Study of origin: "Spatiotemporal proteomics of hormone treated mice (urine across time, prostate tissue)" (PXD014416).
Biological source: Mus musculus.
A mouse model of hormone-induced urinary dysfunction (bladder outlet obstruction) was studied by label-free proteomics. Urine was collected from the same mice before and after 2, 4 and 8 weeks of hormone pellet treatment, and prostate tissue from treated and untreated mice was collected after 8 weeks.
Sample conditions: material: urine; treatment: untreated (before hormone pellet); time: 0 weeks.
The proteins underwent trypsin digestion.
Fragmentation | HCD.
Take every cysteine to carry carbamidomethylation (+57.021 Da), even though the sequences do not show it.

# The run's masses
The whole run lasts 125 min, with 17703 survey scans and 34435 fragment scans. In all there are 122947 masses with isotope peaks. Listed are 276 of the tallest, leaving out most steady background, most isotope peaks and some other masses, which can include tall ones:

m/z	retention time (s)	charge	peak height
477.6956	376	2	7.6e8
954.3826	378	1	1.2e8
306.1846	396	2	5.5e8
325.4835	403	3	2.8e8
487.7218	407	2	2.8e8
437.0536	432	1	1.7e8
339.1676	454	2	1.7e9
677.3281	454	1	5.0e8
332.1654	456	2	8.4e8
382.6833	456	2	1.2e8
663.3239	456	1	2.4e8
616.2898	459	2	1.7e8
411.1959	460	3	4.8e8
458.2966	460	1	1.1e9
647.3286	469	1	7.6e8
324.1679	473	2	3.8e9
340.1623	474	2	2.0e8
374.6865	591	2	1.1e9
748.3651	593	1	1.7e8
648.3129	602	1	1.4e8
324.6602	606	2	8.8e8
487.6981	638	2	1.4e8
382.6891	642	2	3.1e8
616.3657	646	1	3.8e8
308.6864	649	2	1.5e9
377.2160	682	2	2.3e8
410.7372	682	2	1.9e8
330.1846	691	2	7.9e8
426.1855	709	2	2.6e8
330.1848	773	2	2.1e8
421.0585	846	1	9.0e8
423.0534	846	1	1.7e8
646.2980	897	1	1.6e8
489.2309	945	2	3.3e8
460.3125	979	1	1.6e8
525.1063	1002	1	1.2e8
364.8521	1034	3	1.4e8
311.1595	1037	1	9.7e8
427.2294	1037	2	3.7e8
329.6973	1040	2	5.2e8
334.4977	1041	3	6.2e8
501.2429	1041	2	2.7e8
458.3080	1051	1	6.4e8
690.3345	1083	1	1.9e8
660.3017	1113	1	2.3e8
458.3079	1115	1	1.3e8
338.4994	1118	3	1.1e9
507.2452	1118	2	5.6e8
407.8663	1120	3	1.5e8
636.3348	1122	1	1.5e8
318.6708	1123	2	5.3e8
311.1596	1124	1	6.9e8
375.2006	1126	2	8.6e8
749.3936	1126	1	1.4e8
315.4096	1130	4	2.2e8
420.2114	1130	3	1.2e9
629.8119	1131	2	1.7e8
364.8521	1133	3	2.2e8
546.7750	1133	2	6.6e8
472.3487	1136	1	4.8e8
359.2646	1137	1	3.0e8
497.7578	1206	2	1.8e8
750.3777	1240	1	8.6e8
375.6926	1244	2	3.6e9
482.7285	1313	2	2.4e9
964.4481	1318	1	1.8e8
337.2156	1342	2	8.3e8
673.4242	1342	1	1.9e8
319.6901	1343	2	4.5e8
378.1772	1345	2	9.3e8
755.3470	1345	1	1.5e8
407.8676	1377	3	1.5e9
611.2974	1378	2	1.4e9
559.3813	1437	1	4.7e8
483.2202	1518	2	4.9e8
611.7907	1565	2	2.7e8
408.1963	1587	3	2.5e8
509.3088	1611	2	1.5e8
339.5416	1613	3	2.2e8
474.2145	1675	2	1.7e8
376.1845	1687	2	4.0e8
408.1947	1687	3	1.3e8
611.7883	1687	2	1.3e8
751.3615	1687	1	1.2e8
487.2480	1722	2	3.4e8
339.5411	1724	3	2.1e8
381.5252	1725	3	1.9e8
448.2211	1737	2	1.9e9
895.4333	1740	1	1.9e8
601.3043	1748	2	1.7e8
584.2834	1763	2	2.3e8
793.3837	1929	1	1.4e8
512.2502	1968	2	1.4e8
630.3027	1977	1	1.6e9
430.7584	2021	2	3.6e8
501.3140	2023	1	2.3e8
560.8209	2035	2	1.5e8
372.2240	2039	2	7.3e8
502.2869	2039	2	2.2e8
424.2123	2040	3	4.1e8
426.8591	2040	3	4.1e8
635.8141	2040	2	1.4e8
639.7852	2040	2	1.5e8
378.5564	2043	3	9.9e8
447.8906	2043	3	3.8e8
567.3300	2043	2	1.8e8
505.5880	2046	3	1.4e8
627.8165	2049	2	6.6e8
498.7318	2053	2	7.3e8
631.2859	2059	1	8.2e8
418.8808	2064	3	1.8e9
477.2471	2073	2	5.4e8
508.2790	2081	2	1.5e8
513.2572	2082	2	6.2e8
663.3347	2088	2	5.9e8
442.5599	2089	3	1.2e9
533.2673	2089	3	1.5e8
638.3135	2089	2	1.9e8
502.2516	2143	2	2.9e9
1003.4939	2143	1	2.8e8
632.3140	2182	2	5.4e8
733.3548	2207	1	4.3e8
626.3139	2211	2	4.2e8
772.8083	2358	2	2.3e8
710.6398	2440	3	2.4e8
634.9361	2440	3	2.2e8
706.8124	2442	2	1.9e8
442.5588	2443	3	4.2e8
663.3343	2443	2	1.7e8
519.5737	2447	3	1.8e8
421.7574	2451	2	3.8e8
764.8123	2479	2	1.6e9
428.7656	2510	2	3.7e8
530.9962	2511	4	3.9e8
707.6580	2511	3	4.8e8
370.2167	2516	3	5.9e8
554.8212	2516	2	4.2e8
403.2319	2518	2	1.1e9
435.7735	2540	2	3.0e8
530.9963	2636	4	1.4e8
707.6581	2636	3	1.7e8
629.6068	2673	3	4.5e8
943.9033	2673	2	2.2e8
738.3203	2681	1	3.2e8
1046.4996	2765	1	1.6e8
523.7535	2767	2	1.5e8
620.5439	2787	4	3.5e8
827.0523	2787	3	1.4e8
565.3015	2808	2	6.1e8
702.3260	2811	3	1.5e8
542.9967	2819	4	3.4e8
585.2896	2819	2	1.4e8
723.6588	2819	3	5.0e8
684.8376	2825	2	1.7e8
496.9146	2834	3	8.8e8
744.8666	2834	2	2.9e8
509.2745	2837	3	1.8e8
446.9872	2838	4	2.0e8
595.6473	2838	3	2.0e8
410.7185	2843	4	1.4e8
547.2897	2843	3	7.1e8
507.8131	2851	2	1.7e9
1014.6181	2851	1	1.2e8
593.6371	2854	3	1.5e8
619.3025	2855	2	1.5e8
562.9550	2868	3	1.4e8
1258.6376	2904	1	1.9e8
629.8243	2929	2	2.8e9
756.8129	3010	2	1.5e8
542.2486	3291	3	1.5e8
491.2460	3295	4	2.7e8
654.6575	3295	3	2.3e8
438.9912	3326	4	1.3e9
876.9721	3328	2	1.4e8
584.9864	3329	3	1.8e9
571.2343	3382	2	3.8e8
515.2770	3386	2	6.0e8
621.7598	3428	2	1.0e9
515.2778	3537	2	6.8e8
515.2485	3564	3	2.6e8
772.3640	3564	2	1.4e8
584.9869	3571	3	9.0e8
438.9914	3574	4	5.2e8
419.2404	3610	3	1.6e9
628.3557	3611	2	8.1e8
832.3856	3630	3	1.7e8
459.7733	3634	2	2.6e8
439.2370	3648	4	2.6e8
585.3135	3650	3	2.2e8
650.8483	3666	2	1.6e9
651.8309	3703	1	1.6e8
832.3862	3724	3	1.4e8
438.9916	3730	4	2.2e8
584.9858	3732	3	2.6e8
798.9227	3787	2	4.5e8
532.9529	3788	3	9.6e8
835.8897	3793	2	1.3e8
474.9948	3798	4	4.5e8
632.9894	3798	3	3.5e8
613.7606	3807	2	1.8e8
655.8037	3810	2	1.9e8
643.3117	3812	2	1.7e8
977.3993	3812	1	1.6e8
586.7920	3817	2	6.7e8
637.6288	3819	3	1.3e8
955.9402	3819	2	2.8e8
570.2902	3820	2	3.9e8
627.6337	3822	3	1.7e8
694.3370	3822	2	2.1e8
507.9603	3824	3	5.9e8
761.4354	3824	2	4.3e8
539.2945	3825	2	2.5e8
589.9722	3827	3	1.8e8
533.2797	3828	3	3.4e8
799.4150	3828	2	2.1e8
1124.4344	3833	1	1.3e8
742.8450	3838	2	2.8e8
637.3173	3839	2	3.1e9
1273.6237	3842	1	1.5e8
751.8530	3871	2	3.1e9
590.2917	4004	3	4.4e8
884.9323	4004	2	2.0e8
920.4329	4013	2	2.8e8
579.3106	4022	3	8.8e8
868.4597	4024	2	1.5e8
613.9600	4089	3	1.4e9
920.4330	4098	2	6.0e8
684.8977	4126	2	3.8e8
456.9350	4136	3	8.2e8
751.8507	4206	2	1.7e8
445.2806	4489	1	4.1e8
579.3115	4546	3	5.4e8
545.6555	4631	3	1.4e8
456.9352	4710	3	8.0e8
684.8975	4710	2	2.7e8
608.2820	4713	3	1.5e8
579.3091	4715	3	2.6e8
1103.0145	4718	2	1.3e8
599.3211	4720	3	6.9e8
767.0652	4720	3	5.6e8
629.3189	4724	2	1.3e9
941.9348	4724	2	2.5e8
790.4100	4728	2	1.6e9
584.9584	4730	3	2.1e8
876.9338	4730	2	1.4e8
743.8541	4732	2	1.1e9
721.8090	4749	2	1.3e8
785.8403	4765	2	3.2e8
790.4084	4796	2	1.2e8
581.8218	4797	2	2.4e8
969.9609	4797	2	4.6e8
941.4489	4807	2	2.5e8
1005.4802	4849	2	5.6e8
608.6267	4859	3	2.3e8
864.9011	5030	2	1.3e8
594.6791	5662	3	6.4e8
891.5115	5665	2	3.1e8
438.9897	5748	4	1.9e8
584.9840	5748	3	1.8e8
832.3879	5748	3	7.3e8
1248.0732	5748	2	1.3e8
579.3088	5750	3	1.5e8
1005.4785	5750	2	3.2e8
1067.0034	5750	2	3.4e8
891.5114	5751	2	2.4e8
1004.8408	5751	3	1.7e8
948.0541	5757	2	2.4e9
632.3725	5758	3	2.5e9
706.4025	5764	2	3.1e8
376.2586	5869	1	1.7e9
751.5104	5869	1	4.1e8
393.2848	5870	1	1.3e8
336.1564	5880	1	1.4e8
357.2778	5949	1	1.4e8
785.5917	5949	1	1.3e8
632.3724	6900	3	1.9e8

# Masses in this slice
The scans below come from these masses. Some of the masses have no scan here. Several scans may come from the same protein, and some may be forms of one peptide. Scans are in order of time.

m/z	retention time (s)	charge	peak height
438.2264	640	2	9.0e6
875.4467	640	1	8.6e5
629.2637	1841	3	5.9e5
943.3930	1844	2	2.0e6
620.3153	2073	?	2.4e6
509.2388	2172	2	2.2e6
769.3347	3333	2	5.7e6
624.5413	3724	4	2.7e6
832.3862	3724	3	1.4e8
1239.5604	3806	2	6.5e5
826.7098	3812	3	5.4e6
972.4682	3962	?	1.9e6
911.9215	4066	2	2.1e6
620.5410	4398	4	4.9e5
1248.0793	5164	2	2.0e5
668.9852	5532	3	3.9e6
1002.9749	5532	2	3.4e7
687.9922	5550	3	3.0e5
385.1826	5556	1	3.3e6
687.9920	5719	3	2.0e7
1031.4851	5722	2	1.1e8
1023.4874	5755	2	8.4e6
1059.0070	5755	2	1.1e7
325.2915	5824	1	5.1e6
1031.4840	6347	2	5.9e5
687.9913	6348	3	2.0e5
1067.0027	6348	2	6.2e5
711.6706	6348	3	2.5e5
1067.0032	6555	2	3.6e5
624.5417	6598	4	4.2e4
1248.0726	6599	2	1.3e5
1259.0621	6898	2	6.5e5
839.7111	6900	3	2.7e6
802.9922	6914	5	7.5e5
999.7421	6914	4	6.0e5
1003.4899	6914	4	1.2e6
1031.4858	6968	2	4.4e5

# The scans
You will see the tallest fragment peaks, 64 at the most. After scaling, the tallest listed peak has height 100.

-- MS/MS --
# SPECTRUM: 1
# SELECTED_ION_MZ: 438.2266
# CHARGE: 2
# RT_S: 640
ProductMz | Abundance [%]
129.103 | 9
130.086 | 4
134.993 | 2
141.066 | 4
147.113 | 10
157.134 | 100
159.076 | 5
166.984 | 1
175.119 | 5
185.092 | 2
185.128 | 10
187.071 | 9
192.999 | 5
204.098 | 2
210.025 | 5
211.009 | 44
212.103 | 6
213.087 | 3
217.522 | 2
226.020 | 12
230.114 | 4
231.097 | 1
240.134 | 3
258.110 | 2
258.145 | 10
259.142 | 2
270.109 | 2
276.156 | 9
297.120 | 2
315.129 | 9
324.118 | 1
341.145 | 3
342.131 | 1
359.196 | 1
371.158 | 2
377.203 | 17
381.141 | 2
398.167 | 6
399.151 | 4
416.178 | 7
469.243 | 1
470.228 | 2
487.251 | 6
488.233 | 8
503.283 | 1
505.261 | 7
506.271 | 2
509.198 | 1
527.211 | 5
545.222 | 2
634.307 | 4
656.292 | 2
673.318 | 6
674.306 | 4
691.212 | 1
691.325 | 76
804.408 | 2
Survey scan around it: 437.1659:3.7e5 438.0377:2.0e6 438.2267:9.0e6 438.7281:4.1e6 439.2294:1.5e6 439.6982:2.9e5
Putative peptide: AIGEQTEK 99%
From: Major urinary protein 3 (Mup3, P04939)
Identified fragments: 129.10 y1-18; 130.09 y1-17; 147.11 y1; 157.13 a2; 159.08 GE-28 internal; 185.13 b2; 187.07 GE internal; 212.10 QT-18 internal; 213.09 TE-18 internal; 230.11 QT internal; 231.10 TE internal; 258.11 EQ internal; 258.15 y2-18; 276.16 y2; 297.12 GEQ-18 internal; 315.13 GEQ internal; 359.20 y3-18; 377.20 y3; 416.18 GEQT internal; 487.25 y4-18; 488.23 y4-17; 505.26 y4; 634.31 y5; 673.32 y6-18; 691.33 y6; 804.41 y7

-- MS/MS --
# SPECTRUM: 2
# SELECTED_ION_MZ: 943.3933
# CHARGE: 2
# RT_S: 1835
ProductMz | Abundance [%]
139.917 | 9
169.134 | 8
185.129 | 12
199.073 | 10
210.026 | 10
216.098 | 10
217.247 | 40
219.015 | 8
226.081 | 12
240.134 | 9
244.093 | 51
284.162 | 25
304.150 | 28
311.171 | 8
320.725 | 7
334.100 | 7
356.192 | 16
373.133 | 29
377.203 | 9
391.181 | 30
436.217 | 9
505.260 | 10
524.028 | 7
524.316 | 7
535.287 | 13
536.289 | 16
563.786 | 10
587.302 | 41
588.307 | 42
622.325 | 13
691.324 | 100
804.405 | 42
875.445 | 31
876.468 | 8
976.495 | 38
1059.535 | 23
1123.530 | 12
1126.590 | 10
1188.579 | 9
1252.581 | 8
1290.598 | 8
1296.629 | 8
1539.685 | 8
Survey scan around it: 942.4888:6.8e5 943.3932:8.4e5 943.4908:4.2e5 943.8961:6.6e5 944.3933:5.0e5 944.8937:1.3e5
Compared with scan 1, the neutral mass is about 1010.33 Da heavier. Recurring here: scan 1's y3, y4, y6 and y7.
Putative peptide: NEECTEM(+15.99)TAIGEQTEK 99%
From: Major urinary protein 3 (Mup3, P04939)
Identified fragments: 185.13 AI internal; 216.10 a2; 226.08 b2-18; 244.09 b2; 373.13 b3; 377.20 y3; 505.26 y4; 691.32 y6; 804.41 y7; 875.45 y8; 976.50 y9; 1059.54 y10-64; 1123.53 y10; 1188.58 y11-64; 1252.58 y11

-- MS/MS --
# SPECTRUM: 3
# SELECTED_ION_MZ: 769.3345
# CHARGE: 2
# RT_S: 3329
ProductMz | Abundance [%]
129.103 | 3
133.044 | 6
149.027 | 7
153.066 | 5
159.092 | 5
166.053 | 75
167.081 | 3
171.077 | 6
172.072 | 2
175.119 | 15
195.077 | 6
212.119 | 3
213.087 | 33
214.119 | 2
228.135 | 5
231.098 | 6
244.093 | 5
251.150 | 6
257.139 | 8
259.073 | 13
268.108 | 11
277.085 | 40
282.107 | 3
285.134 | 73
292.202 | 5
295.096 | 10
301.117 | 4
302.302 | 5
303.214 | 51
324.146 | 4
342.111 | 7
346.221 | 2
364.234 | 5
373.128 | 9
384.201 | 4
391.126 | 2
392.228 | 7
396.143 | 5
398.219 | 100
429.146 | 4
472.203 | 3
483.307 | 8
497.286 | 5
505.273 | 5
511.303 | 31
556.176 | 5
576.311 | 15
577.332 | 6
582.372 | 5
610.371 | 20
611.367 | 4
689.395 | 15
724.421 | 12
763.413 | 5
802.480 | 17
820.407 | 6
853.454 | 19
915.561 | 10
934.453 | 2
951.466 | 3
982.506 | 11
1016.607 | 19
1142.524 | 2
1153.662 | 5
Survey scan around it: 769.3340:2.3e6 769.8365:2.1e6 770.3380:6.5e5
Putative peptide: FHLIVNEECTEM(+15.99) 99%
From: Major urinary protein 3 (Mup3, P04939)
Identified fragments: 133.04 C(cam) immonium; 166.05 y1; 214.12 VN internal; 231.10 y2-64; 244.09 NE internal; 251.15 HL internal; 257.14 a2; 277.09 y2-18; 285.13 b2; 295.10 y2; 364.23 HLI internal; 391.13 ECT internal; 396.14 y3; 398.22 b3; 472.20 VNEE internal; 483.31 a4; 511.30 b4; 556.18 y4; 582.37 a5; 610.37 b5; 724.42 b6; 853.45 b7; 982.51 b8; 1142.52 b9

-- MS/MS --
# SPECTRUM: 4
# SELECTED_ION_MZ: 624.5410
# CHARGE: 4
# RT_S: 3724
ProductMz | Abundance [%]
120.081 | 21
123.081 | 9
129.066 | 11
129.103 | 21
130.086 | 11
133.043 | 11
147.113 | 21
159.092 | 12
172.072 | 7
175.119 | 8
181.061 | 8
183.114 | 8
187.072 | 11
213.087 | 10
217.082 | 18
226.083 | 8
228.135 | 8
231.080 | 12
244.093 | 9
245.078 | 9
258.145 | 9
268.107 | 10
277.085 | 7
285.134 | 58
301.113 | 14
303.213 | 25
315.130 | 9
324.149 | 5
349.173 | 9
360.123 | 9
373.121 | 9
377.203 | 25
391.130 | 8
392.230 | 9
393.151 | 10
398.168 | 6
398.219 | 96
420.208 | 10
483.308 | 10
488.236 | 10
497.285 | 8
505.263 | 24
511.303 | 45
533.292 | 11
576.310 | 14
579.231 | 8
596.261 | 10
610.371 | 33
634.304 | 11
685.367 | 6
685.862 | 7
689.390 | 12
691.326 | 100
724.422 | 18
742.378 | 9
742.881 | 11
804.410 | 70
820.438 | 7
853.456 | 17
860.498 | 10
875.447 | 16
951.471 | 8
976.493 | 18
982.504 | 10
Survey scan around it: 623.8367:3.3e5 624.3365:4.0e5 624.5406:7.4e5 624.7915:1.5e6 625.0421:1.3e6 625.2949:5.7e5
Compared with scan 2, this peptide measures about 609.36 Da heavier. The peaks in common include scan 2's y3, y4, y6, y7, y8 and y9. Shifted by that mass: scan 2's b2 to 853.46 (b7 here), b3 to 982.50 (b8 here).
Putative peptide: FHLIVNEECTEM(+15.99)TAIGEQTEK 99%
From: Major urinary protein 3 (Mup3, P04939)
Identified fragments: 120.08 F immonium; 129.10 y1-18; 130.09 y1-17; 133.04 C(cam) immonium; 147.11 y1; 187.07 GE internal; 226.08 NE-18 internal; 244.09 NE internal; 258.15 y2-18; 277.09 EM(+15.99) internal; 285.13 b2; 315.13 GEQ internal; 377.20 y3; 391.13 ECT internal; 398.22 b3; 483.31 a4; 488.24 y4-17; 505.26 y4; 511.30 b4; 610.37 b5; 634.30 y5; 691.33 y6; 804.41 y7; 853.46 b7; 875.45 y8; 976.49 y9; 982.50 b8

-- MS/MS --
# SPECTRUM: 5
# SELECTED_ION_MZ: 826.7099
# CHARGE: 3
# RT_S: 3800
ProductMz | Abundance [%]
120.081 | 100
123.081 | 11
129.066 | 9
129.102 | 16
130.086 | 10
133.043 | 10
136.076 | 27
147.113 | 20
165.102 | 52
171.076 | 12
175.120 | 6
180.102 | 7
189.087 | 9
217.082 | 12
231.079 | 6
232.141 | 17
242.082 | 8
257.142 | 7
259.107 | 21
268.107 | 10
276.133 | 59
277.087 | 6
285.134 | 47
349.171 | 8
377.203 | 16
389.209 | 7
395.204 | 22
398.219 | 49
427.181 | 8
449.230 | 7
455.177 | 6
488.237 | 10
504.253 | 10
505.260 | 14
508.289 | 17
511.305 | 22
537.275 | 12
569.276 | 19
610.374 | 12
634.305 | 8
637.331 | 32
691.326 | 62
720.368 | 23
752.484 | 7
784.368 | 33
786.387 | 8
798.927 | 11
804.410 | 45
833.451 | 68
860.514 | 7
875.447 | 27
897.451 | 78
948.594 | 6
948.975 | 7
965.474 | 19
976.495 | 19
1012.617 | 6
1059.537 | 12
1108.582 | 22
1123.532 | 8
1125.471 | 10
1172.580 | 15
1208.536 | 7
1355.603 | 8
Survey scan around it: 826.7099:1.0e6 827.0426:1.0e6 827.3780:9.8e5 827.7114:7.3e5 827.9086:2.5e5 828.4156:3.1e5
Relative to scan 4, this peptide measures about 17.03 Da lighter. Recurring here: that scan's y1, y3, y4, y5, y6, y7, y8 and y9. Shifted by that mass: that scan's b8 to 965.47.
Putative peptide: FHLIVN(-17.03)EECTEM(+15.99)TAIGEQTEK 70%
From: Major urinary protein 3 (Mup3, P04939), if the peptide is right
Identified fragments: 120.08 F immonium; 129.10 y1-18; 130.09 y1-17; 133.04 C(cam) immonium; 147.11 y1; 180.10 y3-18^2; 257.14 a2; 277.09 EM(+15.99) internal; 285.13 b2; 377.20 y3; 398.22 b3; 455.18 VN(-17.03)EE internal; 488.24 y4-17; 505.26 y4; 511.31 b4; 610.37 b5; 634.31 y5; 691.33 y6; 804.41 y7; 875.45 y8; 965.47 b8; 976.50 y9; 1059.54 y10-64; 1123.53 y10; 1208.54 b10-18; 1355.60 b11

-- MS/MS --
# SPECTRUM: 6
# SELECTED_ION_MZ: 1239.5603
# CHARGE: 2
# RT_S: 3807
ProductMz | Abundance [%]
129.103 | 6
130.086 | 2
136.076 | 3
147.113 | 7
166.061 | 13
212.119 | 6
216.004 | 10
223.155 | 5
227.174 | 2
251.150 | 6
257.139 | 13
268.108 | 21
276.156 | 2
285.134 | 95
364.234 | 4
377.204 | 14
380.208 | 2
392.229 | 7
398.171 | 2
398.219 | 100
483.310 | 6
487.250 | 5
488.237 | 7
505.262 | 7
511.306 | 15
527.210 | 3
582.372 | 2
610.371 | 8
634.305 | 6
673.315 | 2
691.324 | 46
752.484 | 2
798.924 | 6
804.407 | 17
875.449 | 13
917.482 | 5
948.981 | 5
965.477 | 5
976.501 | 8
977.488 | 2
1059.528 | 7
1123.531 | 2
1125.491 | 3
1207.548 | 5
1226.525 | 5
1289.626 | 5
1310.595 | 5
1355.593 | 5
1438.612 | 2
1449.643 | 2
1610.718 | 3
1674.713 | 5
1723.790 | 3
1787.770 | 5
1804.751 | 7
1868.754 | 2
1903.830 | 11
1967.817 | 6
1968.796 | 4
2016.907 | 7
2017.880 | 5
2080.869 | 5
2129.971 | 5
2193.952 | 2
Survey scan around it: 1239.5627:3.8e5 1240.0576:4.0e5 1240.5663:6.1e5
Compared with scan 4, this peptide measures about 17.03 Da lighter. Recurring here: that scan's y1, y3, y4, y5, y6, y7, y8 and y9. Shifted by that mass: scan 4's b8 to 965.48.
Putative peptide: FHLIVN(-17.03)EECTEM(+15.99)TAIGEQTEK 70%
From: Major urinary protein 3 (Mup3, P04939), if the peptide is right
Identified fragments: 129.10 y1-18; 130.09 y1-17; 147.11 y1; 223.16 HL-28 internal; 227.17 LI internal; 251.15 HL internal; 257.14 a2; 276.16 y2; 285.13 b2; 364.23 HLI internal; 377.20 y3; 380.21 b3-18; 398.22 b3; 483.31 a4; 487.25 y4-18; 488.24 y4-17; 505.26 y4; 511.31 b4; 610.37 b5; 634.31 y5; 673.32 y6-18; 691.32 y6; 804.41 y7; 875.45 y8; 965.48 b8; 976.50 y9; 1059.53 y10-64; 1123.53 y10; 1125.49 b9; 1289.63 y12-64; 1355.59 b11; 1610.72 b14-64; 1674.71 b14; 1723.79 b15-64; 1804.75 y16-64; 1868.75 y16; 1903.83 y17-64; 1967.82 y17; 2016.91 y18-64

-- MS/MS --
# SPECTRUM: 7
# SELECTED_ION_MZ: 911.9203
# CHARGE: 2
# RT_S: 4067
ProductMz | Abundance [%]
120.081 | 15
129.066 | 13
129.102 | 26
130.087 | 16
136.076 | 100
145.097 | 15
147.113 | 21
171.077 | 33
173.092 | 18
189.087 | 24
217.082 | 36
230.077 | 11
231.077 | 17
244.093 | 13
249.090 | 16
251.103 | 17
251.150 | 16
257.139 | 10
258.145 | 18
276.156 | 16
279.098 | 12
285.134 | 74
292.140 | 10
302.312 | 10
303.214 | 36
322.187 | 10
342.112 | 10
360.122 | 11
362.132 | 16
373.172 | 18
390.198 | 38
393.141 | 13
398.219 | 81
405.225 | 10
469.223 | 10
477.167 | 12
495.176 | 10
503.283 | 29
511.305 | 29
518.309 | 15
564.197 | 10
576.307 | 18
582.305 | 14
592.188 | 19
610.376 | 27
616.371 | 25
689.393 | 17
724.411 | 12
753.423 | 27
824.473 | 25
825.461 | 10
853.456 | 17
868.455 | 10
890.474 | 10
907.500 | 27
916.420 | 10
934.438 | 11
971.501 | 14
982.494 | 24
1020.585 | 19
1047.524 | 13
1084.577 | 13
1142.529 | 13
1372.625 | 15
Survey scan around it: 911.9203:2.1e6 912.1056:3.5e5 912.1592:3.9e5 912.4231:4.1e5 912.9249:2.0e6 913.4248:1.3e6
Compared with scan 3, the neutral mass is about 285.17 Da heavier. Shared peaks include scan 3's b2, b3, b4, b5, b6, b7, b8 and b9.
Putative peptide: FHLIVNEECTEM(+15.99)TAI 99%
From: Major urinary protein 3 (Mup3, P04939)
Identified fragments: 120.08 F immonium; 257.14 a2; 285.13 b2; 398.22 b3; 511.31 b4; 610.38 b5; 724.41 b6; 825.46 a7; 853.46 b7; 982.49 b8; 1142.53 b9; 1372.63 b11

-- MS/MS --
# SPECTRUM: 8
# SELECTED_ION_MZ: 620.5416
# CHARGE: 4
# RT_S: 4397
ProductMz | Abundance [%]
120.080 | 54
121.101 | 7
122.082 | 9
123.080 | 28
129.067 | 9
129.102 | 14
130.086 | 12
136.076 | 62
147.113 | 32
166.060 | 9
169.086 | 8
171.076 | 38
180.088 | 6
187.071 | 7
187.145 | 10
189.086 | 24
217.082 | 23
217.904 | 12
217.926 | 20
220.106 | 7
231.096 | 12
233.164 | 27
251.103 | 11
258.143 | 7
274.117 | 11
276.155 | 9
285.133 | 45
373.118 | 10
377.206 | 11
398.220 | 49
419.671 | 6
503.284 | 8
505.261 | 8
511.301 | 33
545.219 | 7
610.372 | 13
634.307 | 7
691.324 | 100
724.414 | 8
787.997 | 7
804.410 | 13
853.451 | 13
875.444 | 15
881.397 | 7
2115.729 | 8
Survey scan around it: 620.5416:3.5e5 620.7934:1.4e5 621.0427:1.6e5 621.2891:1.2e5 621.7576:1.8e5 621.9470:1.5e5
Against scan 4, this peptide measures about 16.00 Da lighter. The peaks in common include scan 4's b7, y1, y3, y4, y5, y6, y7 and y8.
Putative peptide: FHLIVNEECTEMTAIGEQTEK 99%
From: Major urinary protein 3 (Mup3, P04939)
Identified fragments: 120.08 F immonium; 129.10 y1-18; 130.09 y1-17; 147.11 y1; 187.07 GE internal; 231.10 TE internal; 258.14 y2-18; 276.16 y2; 285.13 b2; 377.21 y3; 398.22 b3; 505.26 y4; 511.30 b4; 610.37 b5; 634.31 y5; 691.32 y6; 724.41 b6; 804.41 y7; 853.45 b7; 875.44 y8

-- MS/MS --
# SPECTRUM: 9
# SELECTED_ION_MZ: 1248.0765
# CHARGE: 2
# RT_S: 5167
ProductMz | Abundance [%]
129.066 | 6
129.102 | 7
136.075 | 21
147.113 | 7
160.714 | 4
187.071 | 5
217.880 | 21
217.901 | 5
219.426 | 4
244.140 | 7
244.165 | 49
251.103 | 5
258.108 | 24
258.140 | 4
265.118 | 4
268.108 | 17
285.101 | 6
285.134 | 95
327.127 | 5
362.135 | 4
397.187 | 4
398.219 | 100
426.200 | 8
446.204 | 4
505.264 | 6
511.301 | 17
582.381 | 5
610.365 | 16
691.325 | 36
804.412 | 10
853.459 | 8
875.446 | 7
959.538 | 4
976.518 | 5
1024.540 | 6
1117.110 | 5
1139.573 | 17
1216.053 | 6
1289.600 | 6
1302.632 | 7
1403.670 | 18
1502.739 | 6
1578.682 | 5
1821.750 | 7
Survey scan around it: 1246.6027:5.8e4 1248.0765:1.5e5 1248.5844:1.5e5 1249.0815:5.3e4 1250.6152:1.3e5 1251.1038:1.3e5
Same neutral mass as scan 4, in a different charge state, but 24 min later. Shared peaks include scan 4's b4, b5, b7, y1, y4, y6, y7 and y8.
Putative peptide: FHLIVNEECTEM(+15.99)TAIGEQTEK 99%
From: Major urinary protein 3 (Mup3, P04939)
Identified fragments: 129.10 y1-18; 147.11 y1; 187.07 GE internal; 258.11 EQ internal; 285.13 b2; 398.22 b3; 505.26 y4; 511.30 b4; 610.37 b5; 691.33 y6; 804.41 y7; 853.46 b7; 875.45 y8

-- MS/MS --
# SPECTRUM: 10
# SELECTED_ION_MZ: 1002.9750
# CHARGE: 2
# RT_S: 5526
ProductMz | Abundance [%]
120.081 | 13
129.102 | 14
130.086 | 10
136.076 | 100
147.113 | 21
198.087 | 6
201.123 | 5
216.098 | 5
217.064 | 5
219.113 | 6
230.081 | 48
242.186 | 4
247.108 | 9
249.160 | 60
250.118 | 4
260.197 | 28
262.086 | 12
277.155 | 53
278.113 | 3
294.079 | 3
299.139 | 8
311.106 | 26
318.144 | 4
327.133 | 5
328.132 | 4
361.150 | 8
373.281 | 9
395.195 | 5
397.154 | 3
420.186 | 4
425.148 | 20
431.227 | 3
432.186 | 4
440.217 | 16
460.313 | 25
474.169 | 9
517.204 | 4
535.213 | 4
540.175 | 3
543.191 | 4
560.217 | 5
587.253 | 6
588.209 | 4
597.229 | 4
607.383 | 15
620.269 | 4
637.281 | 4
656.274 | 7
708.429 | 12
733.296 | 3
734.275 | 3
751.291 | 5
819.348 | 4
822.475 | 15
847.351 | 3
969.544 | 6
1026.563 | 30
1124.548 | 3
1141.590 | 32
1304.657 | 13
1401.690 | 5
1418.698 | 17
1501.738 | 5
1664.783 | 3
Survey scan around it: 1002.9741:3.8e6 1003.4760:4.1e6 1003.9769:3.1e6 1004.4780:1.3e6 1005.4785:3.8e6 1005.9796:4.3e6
Putative peptide: IYYM(+15.99)NYDGFNTFSILK 99%
From: Major urinary protein 3 (Mup3, P04939)
Identified fragments: 120.08 F immonium; 129.10 y1-18; 130.09 y1-17; 136.08 Y immonium; 147.11 y1; 198.09 NT-18 internal; 201.12 SI internal; 216.10 NT internal; 242.19 y2-18; 249.16 a2; 250.12 NY-28 internal; 260.20 y2; 262.09 M(+15.99)N internal; 277.16 b2; 278.11 NY internal; 299.14 YY-28 internal; 311.11 YM(+15.99) internal; 327.13 YY internal; 373.28 y3; 420.19 GFNT internal; 425.15 YM(+15.99)N internal; 440.22 b3; 460.31 y4; 474.17 YYM(+15.99) internal; 540.18 M(+15.99)NYD internal; 587.25 b4; 588.21 YYM(+15.99)N internal; 607.38 y5; 708.43 y6; 822.48 y7; 969.54 y8; 1026.56 y9; 1141.59 y10; 1304.66 y11; 1418.70 y12; 1501.74 y13-64

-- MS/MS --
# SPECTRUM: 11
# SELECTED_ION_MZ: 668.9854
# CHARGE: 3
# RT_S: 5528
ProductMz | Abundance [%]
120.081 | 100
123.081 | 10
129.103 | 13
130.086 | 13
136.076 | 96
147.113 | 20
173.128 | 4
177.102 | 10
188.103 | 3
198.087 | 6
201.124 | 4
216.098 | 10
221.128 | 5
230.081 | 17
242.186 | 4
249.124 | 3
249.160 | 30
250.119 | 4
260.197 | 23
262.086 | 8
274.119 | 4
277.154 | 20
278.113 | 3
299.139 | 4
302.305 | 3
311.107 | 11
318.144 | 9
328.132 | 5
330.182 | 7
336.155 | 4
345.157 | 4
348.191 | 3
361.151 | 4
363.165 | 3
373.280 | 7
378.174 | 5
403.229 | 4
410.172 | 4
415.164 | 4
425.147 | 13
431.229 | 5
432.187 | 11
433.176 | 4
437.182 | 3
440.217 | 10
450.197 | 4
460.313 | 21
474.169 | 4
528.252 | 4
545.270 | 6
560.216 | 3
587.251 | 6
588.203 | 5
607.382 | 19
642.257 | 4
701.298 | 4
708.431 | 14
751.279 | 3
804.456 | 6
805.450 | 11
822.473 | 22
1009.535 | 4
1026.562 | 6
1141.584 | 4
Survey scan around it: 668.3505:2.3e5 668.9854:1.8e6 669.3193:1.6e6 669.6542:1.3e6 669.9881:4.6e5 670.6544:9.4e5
Same neutral mass as scan 10, at another charge and at about the same time. Recurring here: that scan's y2, y3, y4, y5, y6, y7, y9 and y10.
Putative peptide: IYYM(+15.99)NYDGFNTFSILK 99%
From: Major urinary protein 3 (Mup3, P04939)
Identified fragments: 120.08 F immonium; 129.10 y1-18; 130.09 y1-17; 136.08 Y immonium; 147.11 y1; 173.13 SI-28 internal; 188.10 NT-28 internal; 198.09 NT-18 internal; 201.12 SI internal; 216.10 NT internal; 221.13 TF-28 internal; 242.19 y2-18; 249.12 TF internal; 249.16 a2; 250.12 NY-28 internal; 260.20 y2; 262.09 M(+15.99)N internal; 277.15 b2; 278.11 NY internal; 311.11 YM(+15.99) internal; 318.14 TFS-18 internal; 330.18 FSI-18 internal; 336.16 TFS internal; 345.16 FNT-18 internal; 348.19 FSI internal; 363.17 FNT internal; 373.28 y3; 403.23 y7-17^2; 425.15 YM(+15.99)N internal; 440.22 b3; 450.20 NTFS internal; 460.31 y4; 474.17 YYM(+15.99) internal; 587.25 b4; 607.38 y5; 701.30 b5; 708.43 y6; 804.46 y7-18; 805.45 y7-17; 822.47 y7; 1009.54 y9-17; 1026.56 y9; 1141.58 y10

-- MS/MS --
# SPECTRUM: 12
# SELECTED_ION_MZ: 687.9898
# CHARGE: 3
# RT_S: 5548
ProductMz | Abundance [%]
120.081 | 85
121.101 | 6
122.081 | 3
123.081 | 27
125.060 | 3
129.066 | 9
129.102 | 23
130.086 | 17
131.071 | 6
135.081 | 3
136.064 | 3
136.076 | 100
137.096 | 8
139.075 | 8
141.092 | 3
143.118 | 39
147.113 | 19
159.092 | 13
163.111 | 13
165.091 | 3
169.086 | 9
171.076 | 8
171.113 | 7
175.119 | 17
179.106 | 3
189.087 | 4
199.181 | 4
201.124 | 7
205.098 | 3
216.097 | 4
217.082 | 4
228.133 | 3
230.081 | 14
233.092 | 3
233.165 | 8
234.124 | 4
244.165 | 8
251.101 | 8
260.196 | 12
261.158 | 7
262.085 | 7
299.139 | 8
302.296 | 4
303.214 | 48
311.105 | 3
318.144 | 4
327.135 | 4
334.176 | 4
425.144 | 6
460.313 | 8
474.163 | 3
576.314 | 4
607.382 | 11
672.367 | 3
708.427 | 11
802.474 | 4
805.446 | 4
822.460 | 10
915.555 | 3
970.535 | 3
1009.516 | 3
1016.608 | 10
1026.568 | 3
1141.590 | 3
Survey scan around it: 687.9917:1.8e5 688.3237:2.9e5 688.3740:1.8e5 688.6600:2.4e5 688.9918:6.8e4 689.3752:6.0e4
Against scan 10, this peptide measures about 57.01 Da heavier. Recurring here: that scan's y1, y2, y4, y5, y6, y9 and y10. Moved by the same mass: scan 10's b2 to 334.18 (b3 here).
Putative peptide: GIYYM(+15.99)NYDGFNTFSILK 99%
From: Major urinary protein 3 (Mup3, P04939)
Identified fragments: 120.08 F immonium; 129.10 y1-18; 130.09 y1-17; 136.08 Y immonium; 143.12 a2; 147.11 y1; 171.11 b2; 201.12 SI internal; 205.10 GF internal; 216.10 NT internal; 260.20 y2; 262.09 M(+15.99)N internal; 299.14 YY-28 internal; 311.11 YM(+15.99) internal; 327.14 YY internal; 334.18 b3; 460.31 y4; 607.38 y5; 708.43 y6; 805.45 y7-17; 1026.57 y9; 1141.59 y10

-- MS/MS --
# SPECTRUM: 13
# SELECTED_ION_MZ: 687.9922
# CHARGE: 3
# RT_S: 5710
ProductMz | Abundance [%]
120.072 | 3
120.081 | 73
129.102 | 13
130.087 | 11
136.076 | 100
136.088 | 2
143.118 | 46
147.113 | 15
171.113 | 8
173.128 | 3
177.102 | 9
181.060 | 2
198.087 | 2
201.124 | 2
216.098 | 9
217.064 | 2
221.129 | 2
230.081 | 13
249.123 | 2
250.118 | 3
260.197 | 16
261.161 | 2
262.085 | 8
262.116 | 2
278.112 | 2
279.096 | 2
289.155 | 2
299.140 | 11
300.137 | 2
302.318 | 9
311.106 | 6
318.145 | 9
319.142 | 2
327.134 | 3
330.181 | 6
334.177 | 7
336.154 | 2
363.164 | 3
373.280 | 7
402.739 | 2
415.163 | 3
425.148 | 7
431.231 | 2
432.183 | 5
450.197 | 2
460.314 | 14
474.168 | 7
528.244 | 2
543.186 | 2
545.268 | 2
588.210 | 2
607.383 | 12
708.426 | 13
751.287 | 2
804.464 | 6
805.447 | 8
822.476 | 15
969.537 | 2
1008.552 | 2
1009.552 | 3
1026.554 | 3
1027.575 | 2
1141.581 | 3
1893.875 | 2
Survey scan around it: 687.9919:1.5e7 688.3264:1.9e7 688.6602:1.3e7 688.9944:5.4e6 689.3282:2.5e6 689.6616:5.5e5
The same precursor as scan 12, but 3 min later. The peaks in common include that scan's b3, y1, y2, y4, y5, y6, y9 and y10.
Putative peptide: GIYYM(+15.99)NYDGFNTFSILK 99%
From: Major urinary protein 3 (Mup3, P04939)
Identified fragments: 120.08 F immonium; 129.10 y1-18; 130.09 y1-17; 136.08 Y immonium; 143.12 a2; 147.11 y1; 171.11 b2; 173.13 SI-28 internal; 198.09 NT-18 internal; 201.12 SI internal; 216.10 NT internal; 221.13 TF-28 internal; 249.12 TF internal; 250.12 NY-28 internal; 260.20 y2; 262.09 M(+15.99)N internal; 278.11 NY internal; 279.10 YD internal; 299.14 YY-28 internal; 311.11 YM(+15.99) internal; 318.15 TFS-18 internal; 319.14 GFN internal; 327.13 YY internal; 334.18 b3; 336.15 TFS internal; 363.16 FNT internal; 373.28 y3; 402.74 y7-18^2; 425.15 YM(+15.99)N internal; 450.20 NTFS internal; 460.31 y4; 474.17 YYM(+15.99) internal; 588.21 YYM(+15.99)N internal; 607.38 y5; 708.43 y6; 804.46 y7-18; 805.45 y7-17; 822.48 y7; 969.54 y8; 1008.55 y9-18; 1009.55 y9-17; 1026.55 y9; 1141.58 y10

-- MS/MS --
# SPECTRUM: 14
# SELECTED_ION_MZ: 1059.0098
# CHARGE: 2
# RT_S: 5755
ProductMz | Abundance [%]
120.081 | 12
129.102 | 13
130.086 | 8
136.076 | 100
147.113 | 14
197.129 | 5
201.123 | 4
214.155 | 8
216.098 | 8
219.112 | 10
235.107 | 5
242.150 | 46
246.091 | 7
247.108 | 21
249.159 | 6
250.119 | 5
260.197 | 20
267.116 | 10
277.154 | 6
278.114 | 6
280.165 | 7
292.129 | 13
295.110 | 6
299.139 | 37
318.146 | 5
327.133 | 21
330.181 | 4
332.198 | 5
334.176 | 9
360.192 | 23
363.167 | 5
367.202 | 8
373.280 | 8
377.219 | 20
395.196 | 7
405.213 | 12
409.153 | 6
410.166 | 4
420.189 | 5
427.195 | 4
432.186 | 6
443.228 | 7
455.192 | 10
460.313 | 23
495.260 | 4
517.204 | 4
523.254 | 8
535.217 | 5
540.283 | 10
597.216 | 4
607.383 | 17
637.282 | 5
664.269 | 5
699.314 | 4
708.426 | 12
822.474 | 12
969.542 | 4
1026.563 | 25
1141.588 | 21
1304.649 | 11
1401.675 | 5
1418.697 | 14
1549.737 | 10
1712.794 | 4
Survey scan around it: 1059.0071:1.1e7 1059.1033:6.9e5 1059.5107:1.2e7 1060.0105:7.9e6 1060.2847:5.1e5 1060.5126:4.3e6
Compared with scan 13, this peptide measures about 55.05 Da heavier. Shared peaks include that scan's y3, y4, y5, y6, y7, y8, y9 and y10.
Putative peptide: AGIYYMNYDGFNTFSILK 99%
From: Major urinary protein 3 (Mup3, P04939)
Identified fragments: 120.08 F immonium; 129.10 y1-18; 130.09 y1-17; 136.08 Y immonium; 147.11 y1; 201.12 SI internal; 214.16 a3; 216.10 NT internal; 235.11 FS internal; 242.15 b3; 246.09 MN internal; 249.16 IY-28 internal; 250.12 NY-28 internal; 260.20 y2; 267.12 YM-28 internal; 277.15 IY internal; 278.11 NY internal; 295.11 YM internal; 299.14 YY-28 internal; 327.13 YY internal; 334.18 GIY internal; 363.17 FNT internal; 373.28 y3; 377.22 a4; 405.21 b4; 409.15 YMN internal; 420.19 GFNT internal; 460.31 y4; 607.38 y5; 699.31 b6; 708.43 y6; 822.47 y7; 969.54 y8; 1026.56 y9; 1141.59 y10; 1304.65 y11; 1401.68 y12-17; 1418.70 y12; 1549.74 y13; 1712.79 y14

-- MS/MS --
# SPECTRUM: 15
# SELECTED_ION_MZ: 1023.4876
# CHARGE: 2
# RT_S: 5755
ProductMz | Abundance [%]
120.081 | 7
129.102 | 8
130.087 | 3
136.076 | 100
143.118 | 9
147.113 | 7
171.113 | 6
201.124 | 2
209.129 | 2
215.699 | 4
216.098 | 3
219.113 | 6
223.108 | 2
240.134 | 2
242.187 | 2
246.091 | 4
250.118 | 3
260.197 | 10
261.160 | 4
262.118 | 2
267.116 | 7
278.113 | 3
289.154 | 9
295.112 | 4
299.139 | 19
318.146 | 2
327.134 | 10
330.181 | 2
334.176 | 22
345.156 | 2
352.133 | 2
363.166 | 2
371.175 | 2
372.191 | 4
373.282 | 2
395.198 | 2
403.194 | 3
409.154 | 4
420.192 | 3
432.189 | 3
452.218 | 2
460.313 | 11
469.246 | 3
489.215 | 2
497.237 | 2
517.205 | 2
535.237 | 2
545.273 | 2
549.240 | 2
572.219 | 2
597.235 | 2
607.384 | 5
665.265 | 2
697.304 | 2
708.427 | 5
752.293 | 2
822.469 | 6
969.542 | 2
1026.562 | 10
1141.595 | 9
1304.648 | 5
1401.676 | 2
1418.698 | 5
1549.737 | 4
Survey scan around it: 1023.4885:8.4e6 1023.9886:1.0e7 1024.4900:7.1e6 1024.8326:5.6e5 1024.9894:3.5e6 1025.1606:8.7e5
Against scan 12, the neutral mass is about 15.99 Da lighter. Recurring here: scan 12's b3, y1, y2, y4, y5, y6, y9 and y10.
Putative peptide: GIYYMNYDGFNTFSILK 99%
From: Major urinary protein 3 (Mup3, P04939)
Identified fragments: 120.08 F immonium; 129.10 y1-18; 130.09 y1-17; 136.08 Y immonium; 143.12 a2; 147.11 y1; 171.11 b2; 201.12 SI internal; 216.10 NT internal; 242.19 y2-18; 246.09 MN internal; 250.12 NY-28 internal; 260.20 y2; 262.12 FN internal; 267.12 YM-28 internal; 278.11 NY internal; 295.11 YM internal; 299.14 YY-28 internal; 327.13 YY internal; 334.18 b3; 345.16 FNT-18 internal; 363.17 FNT internal; 373.28 y3; 409.15 YMN internal; 460.31 y4; 469.25 a4; 497.24 b4; 572.22 YYMN internal; 607.38 y5; 708.43 y6; 822.47 y7; 969.54 y8; 1026.56 y9; 1141.60 y10; 1304.65 y11; 1401.68 y12-17; 1418.70 y12; 1549.74 y13

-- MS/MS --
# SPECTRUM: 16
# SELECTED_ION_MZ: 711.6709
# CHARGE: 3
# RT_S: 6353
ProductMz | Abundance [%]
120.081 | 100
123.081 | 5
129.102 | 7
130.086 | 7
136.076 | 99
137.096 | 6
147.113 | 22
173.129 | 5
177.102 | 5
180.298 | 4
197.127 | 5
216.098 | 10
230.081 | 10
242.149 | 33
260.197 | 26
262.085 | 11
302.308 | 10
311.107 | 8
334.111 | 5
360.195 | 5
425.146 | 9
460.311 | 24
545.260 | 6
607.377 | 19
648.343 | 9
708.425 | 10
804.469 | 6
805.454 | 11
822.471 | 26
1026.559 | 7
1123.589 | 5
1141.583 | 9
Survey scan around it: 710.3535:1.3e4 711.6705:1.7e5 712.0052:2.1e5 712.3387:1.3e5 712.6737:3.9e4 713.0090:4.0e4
Compared with scan 14, this peptide measures about 15.99 Da heavier. Recurring here: scan 14's y1, y2, y4, y5, y6, y7, y9 and y10.
Putative peptide: AGIYYM(+15.99)NYDGFNTFSILK 99%
From: Major urinary protein 3 (Mup3, P04939)
Identified fragments: 120.08 F immonium; 129.10 y1-18; 130.09 y1-17; 136.08 Y immonium; 147.11 y1; 216.10 NT internal; 242.15 b3; 260.20 y2; 262.09 M(+15.99)N internal; 311.11 YM(+15.99) internal; 425.15 YM(+15.99)N internal; 460.31 y4; 607.38 y5; 708.43 y6; 804.47 y7-18; 805.45 y7-17; 822.47 y7; 1026.56 y9; 1123.59 y10-18; 1141.58 y10

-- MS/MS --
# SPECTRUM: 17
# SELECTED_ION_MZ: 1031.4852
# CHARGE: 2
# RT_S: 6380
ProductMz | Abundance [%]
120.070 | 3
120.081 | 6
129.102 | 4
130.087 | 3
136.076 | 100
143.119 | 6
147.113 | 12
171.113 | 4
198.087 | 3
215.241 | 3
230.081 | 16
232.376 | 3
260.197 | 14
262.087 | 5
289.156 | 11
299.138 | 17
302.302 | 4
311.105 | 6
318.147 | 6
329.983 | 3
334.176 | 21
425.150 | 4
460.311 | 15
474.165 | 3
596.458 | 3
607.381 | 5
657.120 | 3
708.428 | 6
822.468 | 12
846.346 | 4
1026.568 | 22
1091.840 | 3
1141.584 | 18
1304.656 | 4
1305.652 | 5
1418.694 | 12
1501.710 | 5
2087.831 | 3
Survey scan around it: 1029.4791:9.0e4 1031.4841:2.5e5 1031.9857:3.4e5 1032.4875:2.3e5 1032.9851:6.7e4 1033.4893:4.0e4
The same neutral mass as scan 13, in a different charge state, but 11 min later. Shared peaks include scan 13's y1, y2, y4, y5, y6, y7, y9 and y10.
Putative peptide: GIYYM(+15.99)NYDGFNTFSILK 99%
From: Major urinary protein 3 (Mup3, P04939)
Identified fragments: 120.08 F immonium; 129.10 y1-18; 130.09 y1-17; 136.08 Y immonium; 143.12 a2; 147.11 y1; 171.11 b2; 260.20 y2; 262.09 M(+15.99)N internal; 311.11 YM(+15.99) internal; 334.18 b3; 425.15 YM(+15.99)N internal; 460.31 y4; 607.38 y5; 708.43 y6; 822.47 y7; 1026.57 y9; 1141.58 y10; 1304.66 y11; 1305.65 y11 isotope; 1418.69 y12

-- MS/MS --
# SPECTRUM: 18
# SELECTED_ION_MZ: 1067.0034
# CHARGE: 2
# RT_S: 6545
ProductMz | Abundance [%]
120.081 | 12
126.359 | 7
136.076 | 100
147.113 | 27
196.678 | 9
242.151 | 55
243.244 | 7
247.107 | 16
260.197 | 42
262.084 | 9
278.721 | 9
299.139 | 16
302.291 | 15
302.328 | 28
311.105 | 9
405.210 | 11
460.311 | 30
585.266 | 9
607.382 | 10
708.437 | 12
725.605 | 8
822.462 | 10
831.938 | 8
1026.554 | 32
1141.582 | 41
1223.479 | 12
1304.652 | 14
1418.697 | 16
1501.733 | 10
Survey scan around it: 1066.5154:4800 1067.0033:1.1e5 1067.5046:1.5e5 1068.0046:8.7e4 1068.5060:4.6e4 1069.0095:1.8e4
Same neutral mass as scan 16, in a different charge state, but 3 min later. The peaks in common include scan 16's y1, y2, y4, y5, y6, y7, y9 and y10.
Putative peptide: AGIYYM(+15.99)NYDGFNTFSILK 99%
From: Major urinary protein 3 (Mup3, P04939)
Identified fragments: 120.08 F immonium; 136.08 Y immonium; 147.11 y1; 242.15 b3; 260.20 y2; 262.08 M(+15.99)N internal; 311.11 YM(+15.99) internal; 405.21 b4; 460.31 y4; 607.38 y5; 708.44 y6; 822.46 y7; 1026.55 y9; 1141.58 y10; 1304.65 y11; 1418.70 y12; 1501.73 y13-64

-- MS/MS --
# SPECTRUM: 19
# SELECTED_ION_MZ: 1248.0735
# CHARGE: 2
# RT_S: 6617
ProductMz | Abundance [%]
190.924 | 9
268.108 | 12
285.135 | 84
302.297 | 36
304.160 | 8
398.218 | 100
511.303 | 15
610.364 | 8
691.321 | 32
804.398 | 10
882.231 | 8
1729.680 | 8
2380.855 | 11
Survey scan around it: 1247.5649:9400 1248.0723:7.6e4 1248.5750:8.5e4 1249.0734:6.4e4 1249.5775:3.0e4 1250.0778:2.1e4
Same neutral mass as scan 4, in a different charge state, but 48 min later. The peaks in common include that scan's b2, b3, b4, b5, y6 and y7.
Putative peptide: FHLIVNEECTEM(+15.99)TAIGEQTEK 90%
From: Major urinary protein 3 (Mup3, P04939)
Identified fragments: 285.14 b2; 398.22 b3; 511.30 b4; 610.36 b5; 691.32 y6; 804.40 y7

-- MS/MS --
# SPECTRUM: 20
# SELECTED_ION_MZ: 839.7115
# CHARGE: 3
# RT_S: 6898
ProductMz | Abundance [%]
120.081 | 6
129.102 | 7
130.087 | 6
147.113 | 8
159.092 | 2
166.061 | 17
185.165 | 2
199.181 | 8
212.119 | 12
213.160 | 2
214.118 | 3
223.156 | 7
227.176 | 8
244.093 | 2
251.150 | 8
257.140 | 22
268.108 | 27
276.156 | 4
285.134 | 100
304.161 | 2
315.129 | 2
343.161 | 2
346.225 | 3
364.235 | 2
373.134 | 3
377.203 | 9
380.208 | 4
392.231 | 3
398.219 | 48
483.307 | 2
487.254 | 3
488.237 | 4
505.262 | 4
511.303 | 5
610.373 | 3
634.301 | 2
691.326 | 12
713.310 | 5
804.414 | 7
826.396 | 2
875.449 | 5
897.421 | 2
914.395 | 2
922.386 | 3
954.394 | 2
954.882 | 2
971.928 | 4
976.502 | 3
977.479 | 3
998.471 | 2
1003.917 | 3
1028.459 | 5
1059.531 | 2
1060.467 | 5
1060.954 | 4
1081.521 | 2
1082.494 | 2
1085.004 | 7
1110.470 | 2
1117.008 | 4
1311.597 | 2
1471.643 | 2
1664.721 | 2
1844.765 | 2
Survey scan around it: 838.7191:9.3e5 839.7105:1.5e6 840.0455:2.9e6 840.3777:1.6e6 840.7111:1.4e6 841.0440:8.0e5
Relative to scan 9, this peptide measures about 21.97 Da heavier. The peaks in common include that scan's b3, b4, b5, y1, y4, y6, y7 and y8.
Putative peptide: FHLIVNEECTEM(+15.99)TAIGEQTEK plus a sodium ion in place of a proton (+21.982 Da), site not determined 90%
From: Major urinary protein 3 (Mup3, P04939)
Identified fragments: 120.08 F immonium; 129.10 y1-18; 130.09 y1-17; 147.11 y1; 185.17 IV-28 internal; 199.18 LI-28 internal; 213.16 IV internal; 214.12 VN internal; 223.16 HL-28 internal; 227.18 LI internal; 244.09 NE internal; 251.15 HL internal; 257.14 a2; 276.16 y2; 285.13 b2; 315.13 GEQ internal; 343.16 VNE internal; 364.24 HLI internal; 373.13 NEE internal; 377.20 y3; 380.21 b3-18; 398.22 b3; 483.31 a4; 487.25 y4-18; 488.24 y4-17; 505.26 y4; 511.30 b4; 610.37 b5; 634.30 y5; 691.33 y6; 804.41 y7; 875.45 y8; 922.39 y16-64^2; 954.39 y16^2; 976.50 y9; 1003.92 y17^2; 1028.46 y18-64^2; 1059.53 y10-64; 1060.47 y18^2; 1085.00 y19-64^2; 1117.01 y19^2; 1311.60 y12-64; 1471.64 y13-64

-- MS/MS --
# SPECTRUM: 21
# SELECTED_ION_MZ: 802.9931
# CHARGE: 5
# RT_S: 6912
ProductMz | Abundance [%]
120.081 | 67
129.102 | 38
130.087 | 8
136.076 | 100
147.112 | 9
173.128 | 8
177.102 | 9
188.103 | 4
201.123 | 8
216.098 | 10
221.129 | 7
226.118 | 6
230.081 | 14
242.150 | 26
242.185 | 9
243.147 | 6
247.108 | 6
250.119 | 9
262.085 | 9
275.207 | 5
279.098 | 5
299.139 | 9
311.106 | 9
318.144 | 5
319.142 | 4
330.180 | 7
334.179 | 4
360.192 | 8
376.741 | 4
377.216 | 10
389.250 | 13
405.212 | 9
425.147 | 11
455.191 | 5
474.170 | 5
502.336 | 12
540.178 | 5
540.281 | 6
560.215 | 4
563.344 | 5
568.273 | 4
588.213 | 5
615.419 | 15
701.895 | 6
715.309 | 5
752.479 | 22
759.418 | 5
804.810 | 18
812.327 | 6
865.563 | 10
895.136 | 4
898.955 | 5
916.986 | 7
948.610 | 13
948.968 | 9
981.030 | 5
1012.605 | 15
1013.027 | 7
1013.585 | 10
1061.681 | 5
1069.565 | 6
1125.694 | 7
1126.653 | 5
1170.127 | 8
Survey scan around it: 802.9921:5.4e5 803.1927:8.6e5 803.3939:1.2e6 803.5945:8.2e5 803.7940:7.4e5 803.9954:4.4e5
Relative to scan 18, this peptide measures about 1877.94 Da heavier. Shared peaks include scan 18's b3, b4 and y1.
Putative peptide: AGIYYM(+15.99)NYDGFNTFSILKTDYDNYIM(+15.99)IHLINKK 99%
From: Major urinary protein 3 (Mup3, P04939)
Identified fragments: 120.08 F immonium; 129.10 y1-18; 130.09 y1-17; 136.08 Y immonium; 147.11 y1; 173.13 SI-28 internal; 188.10 NT-28 internal; 201.12 SI internal; 216.10 NT internal; 242.15 b3; 242.19 LK internal; 243.15 NK internal; 262.09 M(+15.99)N internal; 275.21 y2; 279.10 YD internal; 311.11 YM(+15.99) internal; 319.14 GFN internal; 376.74 y6^2; 377.22 a4; 389.25 y3; 405.21 b4; 425.15 YM(+15.99)N internal; 474.17 YYM(+15.99) internal; 502.34 y4; 540.18 M(+15.99)NYD internal; 540.28 a5; 563.34 y9^2; 568.27 b5; 588.21 YYM(+15.99)N internal; 615.42 y5; 701.90 y11^2; 715.31 b6; 752.48 y6; 759.42 y12^2; 812.33 b7-17; 865.56 y7; 948.97 y15^2; 981.03 y16-64^2; 1012.61 y8; 1013.03 y16^2; 1061.68 y9-64; 1069.57 y17^2; 1125.69 y9

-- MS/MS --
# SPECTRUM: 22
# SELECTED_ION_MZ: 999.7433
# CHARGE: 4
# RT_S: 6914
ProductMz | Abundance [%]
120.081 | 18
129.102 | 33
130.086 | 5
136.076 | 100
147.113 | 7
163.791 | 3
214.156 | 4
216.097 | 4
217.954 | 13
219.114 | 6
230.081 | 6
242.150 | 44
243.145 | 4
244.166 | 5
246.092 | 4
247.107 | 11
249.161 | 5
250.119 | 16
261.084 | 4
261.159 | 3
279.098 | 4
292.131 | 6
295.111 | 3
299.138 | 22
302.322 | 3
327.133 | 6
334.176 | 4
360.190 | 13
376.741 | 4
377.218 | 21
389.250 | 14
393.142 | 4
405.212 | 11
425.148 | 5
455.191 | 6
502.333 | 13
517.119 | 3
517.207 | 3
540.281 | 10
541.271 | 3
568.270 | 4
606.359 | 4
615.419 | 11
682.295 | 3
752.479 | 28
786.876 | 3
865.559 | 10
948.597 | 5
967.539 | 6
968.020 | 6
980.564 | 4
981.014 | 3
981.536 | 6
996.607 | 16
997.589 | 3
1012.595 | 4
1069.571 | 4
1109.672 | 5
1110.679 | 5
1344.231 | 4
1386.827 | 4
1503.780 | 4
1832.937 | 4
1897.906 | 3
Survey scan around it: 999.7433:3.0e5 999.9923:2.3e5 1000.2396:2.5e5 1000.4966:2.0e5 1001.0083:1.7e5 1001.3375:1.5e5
Putative peptide: AGIYYMNYDGFNTFSILKTDYDNYIM(+15.99)IHLINKK picked at isotope +1 55% / AGIYYM(+15.99)NYDGFNTFSILKTDYDNYIMIHLINKK picked at isotope +1 30%
From: Major urinary protein 3 (Mup3, P04939)
Identified fragments, taking the likeliest candidate: 120.08 F immonium; 129.10 y1-18; 130.09 y1-17; 136.08 Y immonium; 147.11 y1; 214.16 a3; 216.10 NT internal; 242.15 b3; 243.15 NK internal; 246.09 MN internal; 279.10 YD internal; 295.11 YM internal; 299.14 YY-28 internal; 327.13 YY internal; 334.18 GIY internal; 376.74 y6^2; 377.22 a4; 389.25 y3; 393.14 NYD internal; 405.21 b4; 502.33 y4; 540.28 a5; 568.27 b5; 615.42 y5; 752.48 y6; 865.56 y7; 948.60 y8-64; 1012.60 y8; 1069.57 y17^2

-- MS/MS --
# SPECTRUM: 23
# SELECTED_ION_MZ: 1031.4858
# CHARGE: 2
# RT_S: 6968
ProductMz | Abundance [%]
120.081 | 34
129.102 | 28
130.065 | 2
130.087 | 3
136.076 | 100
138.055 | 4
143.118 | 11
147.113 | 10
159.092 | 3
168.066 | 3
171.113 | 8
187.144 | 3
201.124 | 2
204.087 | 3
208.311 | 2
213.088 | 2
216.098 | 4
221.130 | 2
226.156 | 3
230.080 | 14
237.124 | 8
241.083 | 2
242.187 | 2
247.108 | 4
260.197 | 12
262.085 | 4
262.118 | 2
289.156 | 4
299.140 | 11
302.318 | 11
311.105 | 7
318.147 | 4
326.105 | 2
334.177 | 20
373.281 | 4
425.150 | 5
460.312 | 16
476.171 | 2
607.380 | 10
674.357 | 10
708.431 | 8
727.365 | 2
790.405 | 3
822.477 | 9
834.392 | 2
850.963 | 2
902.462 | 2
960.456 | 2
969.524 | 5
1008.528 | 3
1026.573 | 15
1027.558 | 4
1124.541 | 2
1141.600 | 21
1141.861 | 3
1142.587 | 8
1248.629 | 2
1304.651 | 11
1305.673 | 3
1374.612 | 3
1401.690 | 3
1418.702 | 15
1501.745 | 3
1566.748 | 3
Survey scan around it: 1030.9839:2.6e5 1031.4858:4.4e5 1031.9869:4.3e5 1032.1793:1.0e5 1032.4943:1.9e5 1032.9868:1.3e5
Same precursor as scan 17, but 10 min later. Recurring here: that scan's y4, y5, y6, y7, y9, y10, y11 and y12.
Putative peptide: GIYYM(+15.99)NYDGFNTFSILK 99%
From: Major urinary protein 3 (Mup3, P04939)
Identified fragments: 120.08 F immonium; 129.10 y1-18; 130.09 y1-17; 136.08 Y immonium; 143.12 a2; 147.11 y1; 171.11 b2; 201.12 SI internal; 216.10 NT internal; 242.19 y2-18; 260.20 y2; 262.09 M(+15.99)N internal; 262.12 FN internal; 311.11 YM(+15.99) internal; 334.18 b3; 373.28 y3; 425.15 YM(+15.99)N internal; 460.31 y4; 607.38 y5; 708.43 y6; 822.48 y7; 1026.57 y9; 1141.60 y10; 1304.65 y11; 1401.69 y12-17; 1418.70 y12

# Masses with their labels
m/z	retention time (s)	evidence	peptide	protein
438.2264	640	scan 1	AIGEQTEK	Mup3
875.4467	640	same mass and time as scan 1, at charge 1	AIGEQTEK	Mup3
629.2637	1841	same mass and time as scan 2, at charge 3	NEECTEM(+15.99)TAIGEQTEK	Mup3
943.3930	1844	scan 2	NEECTEM(+15.99)TAIGEQTEK	Mup3
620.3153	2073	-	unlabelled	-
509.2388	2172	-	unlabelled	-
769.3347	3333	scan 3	FHLIVNEECTEM(+15.99)	Mup3
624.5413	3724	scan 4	FHLIVNEECTEM(+15.99)TAIGEQTEK	Mup3
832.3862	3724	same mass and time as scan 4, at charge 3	FHLIVNEECTEM(+15.99)TAIGEQTEK	Mup3
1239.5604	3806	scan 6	FHLIVN(-17.03)EECTEM(+15.99)TAIGEQTEK (uncertain)	Mup3, if the peptide is right
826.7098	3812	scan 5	FHLIVN(-17.03)EECTEM(+15.99)TAIGEQTEK (uncertain)	Mup3, if the peptide is right
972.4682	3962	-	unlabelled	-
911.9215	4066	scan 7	FHLIVNEECTEM(+15.99)TAI	Mup3
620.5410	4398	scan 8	FHLIVNEECTEMTAIGEQTEK	Mup3
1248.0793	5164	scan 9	FHLIVNEECTEM(+15.99)TAIGEQTEK	Mup3
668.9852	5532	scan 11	IYYM(+15.99)NYDGFNTFSILK	Mup3
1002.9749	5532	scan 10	IYYM(+15.99)NYDGFNTFSILK	Mup3
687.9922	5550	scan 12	GIYYM(+15.99)NYDGFNTFSILK	Mup3
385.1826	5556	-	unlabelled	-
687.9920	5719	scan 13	GIYYM(+15.99)NYDGFNTFSILK	Mup3
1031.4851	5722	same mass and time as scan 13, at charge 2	GIYYM(+15.99)NYDGFNTFSILK	Mup3
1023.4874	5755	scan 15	GIYYMNYDGFNTFSILK	Mup3
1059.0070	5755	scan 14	AGIYYMNYDGFNTFSILK	Mup3
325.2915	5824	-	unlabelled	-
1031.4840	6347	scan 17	GIYYM(+15.99)NYDGFNTFSILK	Mup3
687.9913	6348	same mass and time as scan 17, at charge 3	GIYYM(+15.99)NYDGFNTFSILK	Mup3
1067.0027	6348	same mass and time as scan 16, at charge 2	AGIYYM(+15.99)NYDGFNTFSILK	Mup3
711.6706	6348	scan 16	AGIYYM(+15.99)NYDGFNTFSILK	Mup3
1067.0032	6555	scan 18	AGIYYM(+15.99)NYDGFNTFSILK	Mup3
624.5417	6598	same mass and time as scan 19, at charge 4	FHLIVNEECTEM(+15.99)TAIGEQTEK	Mup3
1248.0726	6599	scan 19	FHLIVNEECTEM(+15.99)TAIGEQTEK	Mup3
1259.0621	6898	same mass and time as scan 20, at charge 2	FHLIVNEECTEM(+15.99)TAIGEQTEK with a sodium ion in place of a proton (+21.982 Da); the site is not settled	Mup3
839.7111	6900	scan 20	FHLIVNEECTEM(+15.99)TAIGEQTEK and a sodium ion in place of a proton (+21.982 Da), position not fixed by the fragments	Mup3
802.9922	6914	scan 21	AGIYYM(+15.99)NYDGFNTFSILKTDYDNYIM(+15.99)IHLINKK	Mup3
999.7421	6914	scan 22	AGIYYMNYDGFNTFSILKTDYDNYIM(+15.99)IHLINKK picked at isotope +1 (site uncertain)	Mup3
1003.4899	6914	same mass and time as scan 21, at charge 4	AGIYYM(+15.99)NYDGFNTFSILKTDYDNYIM(+15.99)IHLINKK	Mup3
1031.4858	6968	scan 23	GIYYM(+15.99)NYDGFNTFSILK	Mup3

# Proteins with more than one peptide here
- Scans 1, 2, 3, 4, 7, 8, 9, 10, 11, 12, 13, 14, 15, 16, 17, 18, 19, 20, 21, 22 and 23: 9 peptides of Major urinary protein 3 (Mup3, P04939). These scans cover residues 78-131 of its 184 residues. Scans 5 and 6 may belong here too.